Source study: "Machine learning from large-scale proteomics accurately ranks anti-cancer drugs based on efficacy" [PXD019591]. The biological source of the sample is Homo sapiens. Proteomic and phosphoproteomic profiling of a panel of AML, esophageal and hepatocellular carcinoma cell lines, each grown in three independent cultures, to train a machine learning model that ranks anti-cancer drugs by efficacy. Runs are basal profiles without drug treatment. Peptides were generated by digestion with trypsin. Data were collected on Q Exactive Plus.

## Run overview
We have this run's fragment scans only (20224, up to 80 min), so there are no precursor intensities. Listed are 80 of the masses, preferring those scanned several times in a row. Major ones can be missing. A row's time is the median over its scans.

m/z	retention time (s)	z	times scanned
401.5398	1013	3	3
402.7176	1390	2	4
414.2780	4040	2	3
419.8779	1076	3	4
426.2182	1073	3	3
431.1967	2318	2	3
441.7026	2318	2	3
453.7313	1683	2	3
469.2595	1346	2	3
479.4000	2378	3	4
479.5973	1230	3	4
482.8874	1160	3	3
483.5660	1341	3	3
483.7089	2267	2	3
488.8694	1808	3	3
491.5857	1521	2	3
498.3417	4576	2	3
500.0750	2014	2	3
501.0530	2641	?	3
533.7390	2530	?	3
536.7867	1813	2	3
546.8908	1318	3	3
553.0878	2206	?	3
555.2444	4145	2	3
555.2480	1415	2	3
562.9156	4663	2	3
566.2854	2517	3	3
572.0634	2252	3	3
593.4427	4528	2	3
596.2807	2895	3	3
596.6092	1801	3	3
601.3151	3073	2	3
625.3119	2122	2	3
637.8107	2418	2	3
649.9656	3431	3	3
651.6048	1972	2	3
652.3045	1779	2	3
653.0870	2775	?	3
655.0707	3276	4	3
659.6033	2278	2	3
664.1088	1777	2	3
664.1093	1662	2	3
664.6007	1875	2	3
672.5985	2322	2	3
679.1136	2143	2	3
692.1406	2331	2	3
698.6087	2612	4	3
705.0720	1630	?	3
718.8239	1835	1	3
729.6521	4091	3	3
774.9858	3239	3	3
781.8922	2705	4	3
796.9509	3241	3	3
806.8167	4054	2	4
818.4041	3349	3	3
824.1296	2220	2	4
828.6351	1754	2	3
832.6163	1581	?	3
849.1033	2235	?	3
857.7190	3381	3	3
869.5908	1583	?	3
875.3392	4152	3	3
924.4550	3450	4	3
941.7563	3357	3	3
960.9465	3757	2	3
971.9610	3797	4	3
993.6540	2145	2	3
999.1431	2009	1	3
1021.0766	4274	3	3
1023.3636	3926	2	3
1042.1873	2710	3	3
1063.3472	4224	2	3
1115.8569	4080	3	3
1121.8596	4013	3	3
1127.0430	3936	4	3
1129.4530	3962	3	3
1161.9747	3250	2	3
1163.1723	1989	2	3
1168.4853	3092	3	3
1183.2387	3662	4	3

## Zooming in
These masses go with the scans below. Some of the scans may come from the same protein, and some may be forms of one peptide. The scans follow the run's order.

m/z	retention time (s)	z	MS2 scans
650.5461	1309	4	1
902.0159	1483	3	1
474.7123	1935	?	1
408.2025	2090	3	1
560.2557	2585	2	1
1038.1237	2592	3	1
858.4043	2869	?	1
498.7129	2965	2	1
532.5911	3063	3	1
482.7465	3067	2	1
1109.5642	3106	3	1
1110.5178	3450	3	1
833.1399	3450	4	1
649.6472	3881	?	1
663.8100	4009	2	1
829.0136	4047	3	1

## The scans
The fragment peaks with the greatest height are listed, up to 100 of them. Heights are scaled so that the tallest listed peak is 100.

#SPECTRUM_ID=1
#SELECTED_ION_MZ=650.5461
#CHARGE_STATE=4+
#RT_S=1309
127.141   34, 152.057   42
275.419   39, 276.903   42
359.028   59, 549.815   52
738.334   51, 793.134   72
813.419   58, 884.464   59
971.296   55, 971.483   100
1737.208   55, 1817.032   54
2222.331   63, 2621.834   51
Leading candidate: ASNTST[+79.9663]PTKGNTETSASASQTNHVK
Certainty: speculative, 15%
Close rivals: AS[+79.9663]NTSTPTKGNTETSASASQTNHVK (speculative, 10%); ASNTS[+79.9663]TPTKGNTETSASASQTNHVK (speculative, 10%); ASNT[+79.9663]STPTKGNTETSASASQTNHVK (speculative, 5%)
Too few site-determining ions to place the modification firmly.
Source protein: Cyclin-dependent kinase 13 (CDK13, Q14004), if the peptide is right
Explained peaks for the leading candidate:
| m/z | ion |
|---|---|
| 813.419 | y7 |
| 884.464 | y8 |
| 971.483 | y9 |

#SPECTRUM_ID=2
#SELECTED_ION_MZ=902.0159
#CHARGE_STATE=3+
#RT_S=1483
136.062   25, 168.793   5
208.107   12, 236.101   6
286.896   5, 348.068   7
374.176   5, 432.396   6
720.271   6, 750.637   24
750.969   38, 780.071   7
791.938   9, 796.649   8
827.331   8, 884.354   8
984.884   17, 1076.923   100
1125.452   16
Leading candidate: LSSS[+79.9663]PPSGSGGGGGASSSSHC[+57.0215]SGESQC[+57.0215]R
Certainty: speculative, 35%
Close rivals: LS[+79.9663]SSPPSGSGGGGGASSSSHC[+57.0215]SGESQC[+57.0215]R (speculative, 15%); LSS[+79.9663]SPPSGSGGGGGASSSSHC[+57.0215]SGESQC[+57.0215]R (speculative, 10%)
Too few site-determining ions to place the modification firmly.
Source protein: Nuclear protein AMMECR1 (AMMECR1, Q9Y4X0), if the peptide is right
Explained peaks for the leading candidate:
| m/z | ion |
|---|---|
| 827.331 | y16^2+ |
| 884.354 | y18^2+ |
| 1076.923 | y23^2+ |
| 1125.452 | y24^2+ |
| 984.884 | b22^2+ |

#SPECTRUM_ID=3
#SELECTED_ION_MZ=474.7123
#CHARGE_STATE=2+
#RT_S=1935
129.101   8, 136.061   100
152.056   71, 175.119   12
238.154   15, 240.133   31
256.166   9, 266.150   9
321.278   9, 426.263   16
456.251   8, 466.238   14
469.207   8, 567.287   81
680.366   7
Leading candidate: S[+79.9663]TLTYQR
Certainty: tentative, 60%
Close rivals: ST[+79.9663]LTYQR (tentative, 40%)
Too few site-determining ions to place the modification firmly.
Source protein: Plakophilin-4 (PKP4, Q99569)
Explained peaks for the leading candidate:
| m/z | ion |
|---|---|
| 175.119 | y1 |
| 466.238 | y3 |
| 567.287 | y4 |
| 680.366 | y5 |

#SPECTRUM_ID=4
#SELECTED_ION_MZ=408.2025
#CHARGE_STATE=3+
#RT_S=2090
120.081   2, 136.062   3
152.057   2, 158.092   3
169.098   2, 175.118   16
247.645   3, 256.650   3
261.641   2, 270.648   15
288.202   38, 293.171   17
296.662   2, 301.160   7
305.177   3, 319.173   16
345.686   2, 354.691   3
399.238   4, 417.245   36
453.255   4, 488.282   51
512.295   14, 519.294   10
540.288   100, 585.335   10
Leading candidate: SGRLS[+79.9663]GPAELR
Certainty: firm, 99%
Close rivals: nothing close
Source protein: Melanoma inhibitory activity protein 2 (MIA2, Q96PC5)
Explained peaks:
| m/z | ion |
|---|---|
| 175.118 | y1 |
| 288.202 | y2 |
| 417.245 | y3 |
| 488.282 | y4 |
| 585.335 | y5 |
| 293.171 | y5^2+ |
| 301.160 | b3 |
| 158.092 | y1-NH3 |
| 399.238 | y3-H2O |
| 519.294 | y10-H3PO4^2+ |
| 540.288 | b6-H3PO4 |
| 270.648 | b6-H3PO4^2+ |
| 319.173 | b7-H3PO4^2+ |
| 354.691 | b8-H3PO4^2+ |
| 169.098 | PA internal |

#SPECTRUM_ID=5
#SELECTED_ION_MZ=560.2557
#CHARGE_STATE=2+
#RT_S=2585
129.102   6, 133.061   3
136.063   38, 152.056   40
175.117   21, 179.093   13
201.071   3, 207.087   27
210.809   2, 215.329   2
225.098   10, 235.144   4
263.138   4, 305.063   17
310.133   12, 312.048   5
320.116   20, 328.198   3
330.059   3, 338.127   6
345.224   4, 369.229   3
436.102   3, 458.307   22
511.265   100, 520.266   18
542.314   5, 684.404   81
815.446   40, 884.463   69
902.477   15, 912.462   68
Leading candidate: HS[+79.9663]MPELGLR
Certainty: firm, 99%
Close rivals: nothing close
Source protein: Prickle planar cell polarity protein 3 (PRICKLE3, O43900)
Explained peaks:
| m/z | ion |
|---|---|
| 175.117 | y1 |
| 345.224 | y3 |
| 458.307 | y4 |
| 684.404 | y6 |
| 815.446 | y7 |
| 305.063 | b2 |
| 436.102 | b3 |
| 328.198 | y3-NH3 |
| 884.463 | y8-H3PO4 |
| 207.087 | b2-H3PO4 |
| 338.127 | b3-H3PO4 |
| 511.265 | p-H3PO4^2+ |

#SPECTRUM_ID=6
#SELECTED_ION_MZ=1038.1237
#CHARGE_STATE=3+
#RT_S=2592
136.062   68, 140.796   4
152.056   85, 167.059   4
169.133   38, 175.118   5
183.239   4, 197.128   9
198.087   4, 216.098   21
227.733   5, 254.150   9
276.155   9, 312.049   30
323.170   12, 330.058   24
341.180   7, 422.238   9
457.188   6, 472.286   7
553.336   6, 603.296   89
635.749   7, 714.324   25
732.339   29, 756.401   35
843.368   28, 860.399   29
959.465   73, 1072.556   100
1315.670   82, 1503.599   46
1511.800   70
Leading candidate: SQSSERGN[+0.9840]DQES[+79.9663]SQPVGSVIVQEPTEEK
Certainty: tentative, 50%
Close rivals: SQSSERGNDQES[+79.9663]SQ[+0.9840]PVGSVIVQEPTEEK (speculative, 25%); SQSSERGNDQ[+0.9840]ES[+79.9663]SQPVGSVIVQEPTEEK (speculative, 10%)
Source protein: P antigen family member 2 (PAGE2, Q7Z2X7) (or a close relative)
Explained peaks for the leading candidate:
| m/z | ion |
|---|---|
| 276.155 | y2 |
| 603.296 | y5 |
| 860.399 | y7 |
| 959.465 | y8 |
| 1072.556 | y9 |
| 1315.670 | y12 |
| 1511.800 | y14 |
| 756.401 | y14^2+ |
| 216.098 | b2 |
| 843.368 | y7-NH3 |
| 198.087 | b2-H2O |
| 714.324 | b7-H2O |
| 1503.599 | b14-H3PO4 |
| 169.133 | PV-CO internal |
| 197.128 | PV internal |
| 254.150 | PVG internal |
| 341.180 | PVGS internal |
| 553.336 | PVGSVI internal |

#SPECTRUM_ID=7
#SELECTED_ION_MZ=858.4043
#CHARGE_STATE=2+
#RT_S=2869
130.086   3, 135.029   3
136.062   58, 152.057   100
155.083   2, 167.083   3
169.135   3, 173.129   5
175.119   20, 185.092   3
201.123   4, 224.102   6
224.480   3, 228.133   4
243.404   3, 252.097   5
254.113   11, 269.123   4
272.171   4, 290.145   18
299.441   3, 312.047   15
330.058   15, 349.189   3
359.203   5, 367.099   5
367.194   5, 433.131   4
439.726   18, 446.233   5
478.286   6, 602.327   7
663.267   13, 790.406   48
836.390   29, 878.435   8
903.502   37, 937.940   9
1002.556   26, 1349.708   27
Leading candidate: AQS[+79.9663]PSYVISTGVSPSR
Certainty: firm, 98%
Close rivals: nothing close
Source protein: Plakophilin-4 (PKP4, Q99569)
Explained peaks:
| m/z | ion |
|---|---|
| 175.119 | y1 |
| 359.203 | y3 |
| 446.233 | y4 |
| 602.327 | y6 |
| 790.406 | y8 |
| 903.502 | y9 |
| 1002.556 | y10 |
| 1349.708 | y13 |
| 367.099 | b3 |
| 269.123 | b3-H3PO4 |

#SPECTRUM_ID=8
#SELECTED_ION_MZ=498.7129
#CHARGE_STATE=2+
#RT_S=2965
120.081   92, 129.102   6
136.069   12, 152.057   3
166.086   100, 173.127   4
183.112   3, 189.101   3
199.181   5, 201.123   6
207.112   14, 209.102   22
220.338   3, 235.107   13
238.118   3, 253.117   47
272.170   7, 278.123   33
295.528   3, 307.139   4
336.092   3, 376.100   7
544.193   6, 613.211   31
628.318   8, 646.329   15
Leading candidate: AHS[+79.9663]PASLSF
Certainty: firm, 99%
Close rivals: nothing close
Source protein: Protein mono-ADP-ribosyltransferase PARP4 (PARP4, Q9UKK3)
Explained peaks:
| m/z | ion |
|---|---|
| 166.086 | y1 |
| 253.117 | y2 |
| 209.102 | b2 |
| 376.100 | b3 |
| 544.193 | b5 |
| 235.107 | y2-H2O |
| 278.123 | b3-H3PO4 |
| 613.211 | b6-H2O |
| 646.329 | b7-H3PO4 |
| 173.127 | SL-CO internal |
| 183.112 | SL-H2O internal |
| 201.123 | SL internal |
| 336.092 | S[+79.9663]PA internal |
| 120.081 | imm(F) |

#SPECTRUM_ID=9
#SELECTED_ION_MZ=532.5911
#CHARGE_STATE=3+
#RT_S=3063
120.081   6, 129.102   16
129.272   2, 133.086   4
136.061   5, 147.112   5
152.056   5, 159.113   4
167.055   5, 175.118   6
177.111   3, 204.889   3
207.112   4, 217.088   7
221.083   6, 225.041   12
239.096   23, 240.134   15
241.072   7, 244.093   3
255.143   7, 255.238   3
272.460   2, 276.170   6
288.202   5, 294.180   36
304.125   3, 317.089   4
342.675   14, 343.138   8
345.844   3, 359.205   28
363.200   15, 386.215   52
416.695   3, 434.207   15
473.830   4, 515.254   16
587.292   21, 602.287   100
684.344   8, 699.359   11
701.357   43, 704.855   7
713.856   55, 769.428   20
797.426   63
Leading candidate: VS[+79.9663]FRDPLVSEGGPR
Certainty: firm, 99%
Close rivals: nothing close
Source protein: Prickle planar cell polarity protein 3 (PRICKLE3, O43900)
Explained peaks:
| m/z | ion |
|---|---|
| 175.118 | y1 |
| 386.215 | y4 |
| 515.254 | y5 |
| 602.287 | y6 |
| 701.357 | y7 |
| 343.138 | b5^2+ |
| 255.143 | y2-NH3 |
| 587.292 | b5-H3PO4 |
| 684.344 | b6-H3PO4 |
| 342.675 | b6-H3PO4^2+ |
| 797.426 | b7-H3PO4 |
| 244.093 | EGG internal |
| 120.081 | imm(F) |

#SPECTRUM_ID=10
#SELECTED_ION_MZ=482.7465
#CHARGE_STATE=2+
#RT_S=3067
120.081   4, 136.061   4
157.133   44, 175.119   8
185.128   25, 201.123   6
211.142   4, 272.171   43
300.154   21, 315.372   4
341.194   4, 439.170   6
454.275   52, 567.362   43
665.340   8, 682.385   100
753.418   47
Leading candidate: LADILS[+79.9663]PR
Certainty: firm, 99%
Close rivals: nothing close
Source protein: Rho guanine nucleotide exchange factor 17 (ARHGEF17, Q96PE2)
Explained peaks:
| m/z | ion |
|---|---|
| 175.119 | y1 |
| 272.171 | y2 |
| 439.170 | y3 |
| 665.340 | y5 |
| 185.128 | b2 |
| 300.154 | b3 |
| 341.194 | y3-H3PO4 |
| 454.275 | y4-H3PO4 |
| 567.362 | y5-H3PO4 |
| 682.385 | y6-H3PO4 |
| 753.418 | y7-H3PO4 |
| 157.133 | a2 |

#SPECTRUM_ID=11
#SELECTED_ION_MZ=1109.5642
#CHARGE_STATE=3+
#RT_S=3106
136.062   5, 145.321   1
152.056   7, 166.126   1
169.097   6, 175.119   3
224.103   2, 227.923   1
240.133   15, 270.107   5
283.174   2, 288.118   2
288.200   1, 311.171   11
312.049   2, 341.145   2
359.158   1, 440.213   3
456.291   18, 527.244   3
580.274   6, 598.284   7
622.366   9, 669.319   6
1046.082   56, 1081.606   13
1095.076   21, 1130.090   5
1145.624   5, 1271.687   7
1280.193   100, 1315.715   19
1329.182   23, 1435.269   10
Leading candidate: ESAAPAAAPTAEAPPPSVVTRPEPQALPS[+79.9663]PAIR
Certainty: good, 90%
Close rivals: nothing close
Source protein: Probable ATP-dependent RNA helicase DDX17 (DDX17, Q92841)
Explained peaks:
| m/z | ion |
|---|---|
| 175.119 | y1 |
| 288.200 | y2 |
| 456.291 | y4 |
| 1095.076 | y20^2+ |
| 288.118 | b3 |
| 359.158 | b4 |
| 527.244 | b6 |
| 598.284 | b7 |
| 669.319 | b8 |
| 622.366 | y6-H3PO4 |
| 1046.082 | y20-H3PO4^2+ |
| 1081.606 | y21-H3PO4^2+ |
| 270.107 | b3-H2O |
| 341.145 | b4-H2O |
| 580.274 | b7-H2O |
| 169.097 | AP internal |
| 240.133 | AAP internal |
| 311.171 | AAPA internal |

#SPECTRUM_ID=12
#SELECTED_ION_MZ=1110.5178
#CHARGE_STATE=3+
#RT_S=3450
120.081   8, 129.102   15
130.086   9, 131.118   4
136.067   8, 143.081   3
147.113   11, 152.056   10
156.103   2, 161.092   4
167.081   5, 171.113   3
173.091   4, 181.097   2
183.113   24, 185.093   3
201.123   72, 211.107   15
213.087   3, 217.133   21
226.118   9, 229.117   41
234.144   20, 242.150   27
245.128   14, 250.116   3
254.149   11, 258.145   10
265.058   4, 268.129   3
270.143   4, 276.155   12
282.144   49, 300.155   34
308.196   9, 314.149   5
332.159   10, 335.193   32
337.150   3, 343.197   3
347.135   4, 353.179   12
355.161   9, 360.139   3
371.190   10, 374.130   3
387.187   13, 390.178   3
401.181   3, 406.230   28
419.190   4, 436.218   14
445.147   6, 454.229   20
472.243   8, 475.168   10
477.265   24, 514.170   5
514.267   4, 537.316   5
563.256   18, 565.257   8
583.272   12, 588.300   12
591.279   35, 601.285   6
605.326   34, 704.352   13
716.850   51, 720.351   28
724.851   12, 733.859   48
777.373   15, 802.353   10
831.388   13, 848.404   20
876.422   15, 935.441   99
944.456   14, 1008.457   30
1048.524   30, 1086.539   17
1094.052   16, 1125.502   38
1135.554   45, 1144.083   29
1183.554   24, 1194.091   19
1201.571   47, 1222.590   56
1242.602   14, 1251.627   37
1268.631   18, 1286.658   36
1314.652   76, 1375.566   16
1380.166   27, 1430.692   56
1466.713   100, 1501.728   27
Leading candidate: EVAATEEDVTRLPS[+79.9663]PTSPFSSLSQDQAATSK
Certainty: firm, 98%
Close rivals: nothing close
Source protein: LIM domain only protein 7 (LMO7, Q8WWI1)
Explained peaks:
| m/z | ion |
|---|---|
| 147.113 | y1 |
| 234.144 | y2 |
| 335.193 | y3 |
| 406.230 | y4 |
| 477.265 | y5 |
| 605.326 | y6 |
| 720.351 | y7 |
| 848.404 | y8 |
| 935.441 | y9 |
| 1048.524 | y10 |
| 1135.554 | y11 |
| 1222.590 | y12 |
| 1466.713 | y14 |
| 733.859 | y14^2+ |
| 777.373 | y15^2+ |
| 876.422 | y17^2+ |
| 1008.457 | y19^2+ |
| 229.117 | b2 |
| 300.155 | b3 |
| 371.190 | b4 |
| 472.243 | b5 |
| 601.285 | b6 |
| 1201.571 | b11 |
| 1314.652 | b12 |
| 129.102 | y1-H2O |
| 130.086 | y1-NH3 |
| 588.300 | y6-NH3 |
| 831.388 | y8-NH3 |
| 724.851 | y14-H2O^2+ |
| 1094.052 | y21-H3PO4^2+ |
| 1251.627 | y24-H3PO4^2+ |
| 211.107 | b2-H2O |
| 282.144 | b3-H2O |
| 353.179 | b4-H2O |
| 454.229 | b5-H2O |
| 583.272 | b6-H2O |
| 1183.554 | b11-H2O |
| 201.123 | a2 |
| 343.197 | a4 |
| 1286.658 | a12 |
| 143.081 | AA internal |
| 167.081 | SP-H2O internal |
| 171.113 | VA internal |
| 173.091 | AT internal |
| 185.093 | SP internal |
| 217.133 | PF-CO internal |
| 242.150 | VAA internal |
| 245.128 | PF internal |
| 265.058 | PS[+79.9663] internal |
| 314.149 | SPF-H2O internal |
| 332.159 | SPF internal |
| 360.139 | TEE internal |
| 419.190 | SPFS internal |
| 475.168 | TEED internal |
| 120.081 | imm(F) |

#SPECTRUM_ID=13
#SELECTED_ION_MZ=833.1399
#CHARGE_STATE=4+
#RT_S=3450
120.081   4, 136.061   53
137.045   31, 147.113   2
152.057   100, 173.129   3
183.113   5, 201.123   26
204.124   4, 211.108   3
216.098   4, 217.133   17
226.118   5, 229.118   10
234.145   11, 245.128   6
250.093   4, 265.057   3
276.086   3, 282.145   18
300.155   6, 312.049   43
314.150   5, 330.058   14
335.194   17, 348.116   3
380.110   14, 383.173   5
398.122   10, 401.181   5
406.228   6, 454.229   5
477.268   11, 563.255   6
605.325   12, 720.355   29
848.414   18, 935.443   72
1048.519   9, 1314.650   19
Leading candidate: EVAATEEDVTRLPS[+79.9663]PTSPFSSLSQDQAATSK
Certainty: tentative, 40%
Close rivals: EVAATEEDVTRLPSPTS[+79.9663]PFSSLSQDQAATSK (speculative, 35%); EVAATEEDVTRLPSPTSPFS[+79.9663]SLSQDQAATSK (speculative, 5%); EVAATEEDVTRLPSPT[+79.9663]SPFSSLSQDQAATSK (speculative, 5%)
Too few site-determining ions to place the modification firmly.
Source protein: LIM domain only protein 7 (LMO7, Q8WWI1)
Explained peaks for the leading candidate:
| m/z | ion |
|---|---|
| 147.113 | y1 |
| 234.145 | y2 |
| 335.194 | y3 |
| 406.228 | y4 |
| 477.268 | y5 |
| 605.325 | y6 |
| 720.355 | y7 |
| 848.414 | y8 |
| 935.443 | y9 |
| 1048.519 | y10 |
| 229.118 | b2 |
| 300.155 | b3 |
| 1314.650 | b12 |
| 211.108 | b2-H2O |
| 282.145 | b3-H2O |
| 454.229 | b5-H2O |
| 201.123 | a2 |
| 216.098 | SQ internal |
| 217.133 | PF-CO internal |
| 245.128 | PF internal |
| 265.057 | PS[+79.9663] internal |
| 120.081 | imm(F) |

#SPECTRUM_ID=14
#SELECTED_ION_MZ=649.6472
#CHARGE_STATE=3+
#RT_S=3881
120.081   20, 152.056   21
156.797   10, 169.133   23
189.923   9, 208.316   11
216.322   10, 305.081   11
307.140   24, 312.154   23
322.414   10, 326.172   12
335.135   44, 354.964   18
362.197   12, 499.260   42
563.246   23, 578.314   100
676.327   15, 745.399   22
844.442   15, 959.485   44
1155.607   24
Leading candidate: EGS[+79.9663]PLDIPVDVFVHQSK
Certainty: good, 90%
Close rivals: nothing close
Source protein: Protein lin-28 homolog B (LIN28B, Q6ZN17)
Explained peaks:
| m/z | ion |
|---|---|
| 362.197 | y3 |
| 499.260 | y4 |
| 745.399 | y6 |
| 959.485 | y8 |
| 1155.607 | y10 |
| 578.314 | y10^2+ |
| 312.154 | PVD internal |
| 326.172 | PLD internal |
| 120.081 | imm(F) |

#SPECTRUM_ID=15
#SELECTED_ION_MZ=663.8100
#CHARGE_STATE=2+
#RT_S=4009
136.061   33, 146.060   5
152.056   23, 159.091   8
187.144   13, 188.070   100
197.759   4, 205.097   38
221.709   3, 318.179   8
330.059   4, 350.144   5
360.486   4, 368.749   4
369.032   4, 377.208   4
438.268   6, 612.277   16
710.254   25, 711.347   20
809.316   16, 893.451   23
Leading candidate: VYT[+79.9663]HEVVTLW
Certainty: good, 90%
Close rivals: nothing close
Source protein: Cyclin-dependent kinase 1 (CDK1, P06493)
Explained peaks:
| m/z | ion |
|---|---|
| 205.097 | y1 |
| 318.179 | y2 |
| 710.254 | b5 |
| 809.316 | b6 |
| 612.277 | b5-H3PO4 |
| 711.347 | b6-H3PO4 |
| 159.091 | imm(W) |

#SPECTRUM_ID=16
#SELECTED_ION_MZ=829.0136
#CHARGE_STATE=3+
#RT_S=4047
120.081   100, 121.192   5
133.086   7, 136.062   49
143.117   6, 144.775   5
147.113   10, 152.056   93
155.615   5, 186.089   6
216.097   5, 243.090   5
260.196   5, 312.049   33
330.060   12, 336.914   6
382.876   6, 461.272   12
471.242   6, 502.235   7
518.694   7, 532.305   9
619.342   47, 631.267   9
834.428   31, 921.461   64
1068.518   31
Leading candidate: GLFS[+79.9663]DEEDSEDLFSSQSASNLK
Certainty: fair, 65%
Close rivals: GLFSDEEDS[+79.9663]EDLFSSQSASNLK (speculative, 25%)
Too few site-determining ions to place the modification firmly.
Source protein: WASH complex subunit 2C (WASHC2C, Q9Y4E1)
Explained peaks for the leading candidate:
| m/z | ion |
|---|---|
| 147.113 | y1 |
| 260.196 | y2 |
| 461.272 | y4 |
| 532.305 | y5 |
| 619.342 | y6 |
| 834.428 | y8 |
| 921.461 | y9 |
| 1068.518 | y10 |
| 502.235 | b5-H3PO4 |
| 631.267 | b6-H3PO4 |
| 143.117 | a2 |
| 216.097 | SQ internal |
| 120.081 | imm(F) |

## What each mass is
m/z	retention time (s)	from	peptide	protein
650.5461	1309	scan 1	ASNTST[+79.9663]PTKGNTETSASASQTNHVK (only a guess)	CDK13, if the peptide is right
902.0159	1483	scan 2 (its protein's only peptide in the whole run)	LSSS[+79.9663]PPSGSGGGGGASSSSHC[+57.0215]SGESQC[+57.0215]R (only a guess)	AMMECR1, if the peptide is right (rests on one peptide)
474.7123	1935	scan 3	S[+79.9663]TLTYQR (site uncertain)	PKP4
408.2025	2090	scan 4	SGRLS[+79.9663]GPAELR	MIA2
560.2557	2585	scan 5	HS[+79.9663]MPELGLR	PRICKLE3
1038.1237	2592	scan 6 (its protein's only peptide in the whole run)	SQSSERGN[+0.9840]DQES[+79.9663]SQPVGSVIVQEPTEEK (uncertain)	PAGE2 (or a close relative) (rests on one peptide)
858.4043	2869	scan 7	AQS[+79.9663]PSYVISTGVSPSR	PKP4
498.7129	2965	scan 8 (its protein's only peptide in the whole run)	AHS[+79.9663]PASLSF	PARP4 (rests on one peptide)
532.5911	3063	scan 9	VS[+79.9663]FRDPLVSEGGPR	PRICKLE3
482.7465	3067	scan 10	LADILS[+79.9663]PR	ARHGEF17
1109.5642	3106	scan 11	ESAAPAAAPTAEAPPPSVVTRPEPQALPS[+79.9663]PAIR	DDX17
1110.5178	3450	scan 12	EVAATEEDVTRLPS[+79.9663]PTSPFSSLSQDQAATSK	LMO7
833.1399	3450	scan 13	EVAATEEDVTRLPS[+79.9663]PTSPFSSLSQDQAATSK (site uncertain)	LMO7
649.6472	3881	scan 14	EGS[+79.9663]PLDIPVDVFVHQSK	LIN28B
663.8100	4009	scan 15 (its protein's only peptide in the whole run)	VYT[+79.9663]HEVVTLW	CDK1 (rests on one peptide)
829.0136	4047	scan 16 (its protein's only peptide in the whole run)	GLFS[+79.9663]DEEDSEDLFSSQSASNLK (site uncertain)	WASHC2C (rests on one peptide)

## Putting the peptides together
- Scans 3 and 7: 2 peptides of Plakophilin-4 (PKP4, Q99569). These scans cover residues 219-234 and 461-467 of its 1192 residues.
- Scans 5 and 9: 2 peptides of Prickle planar cell polarity protein 3 (PRICKLE3, O43900). These scans cover residues 436-444 and 474-487 of its 615 residues.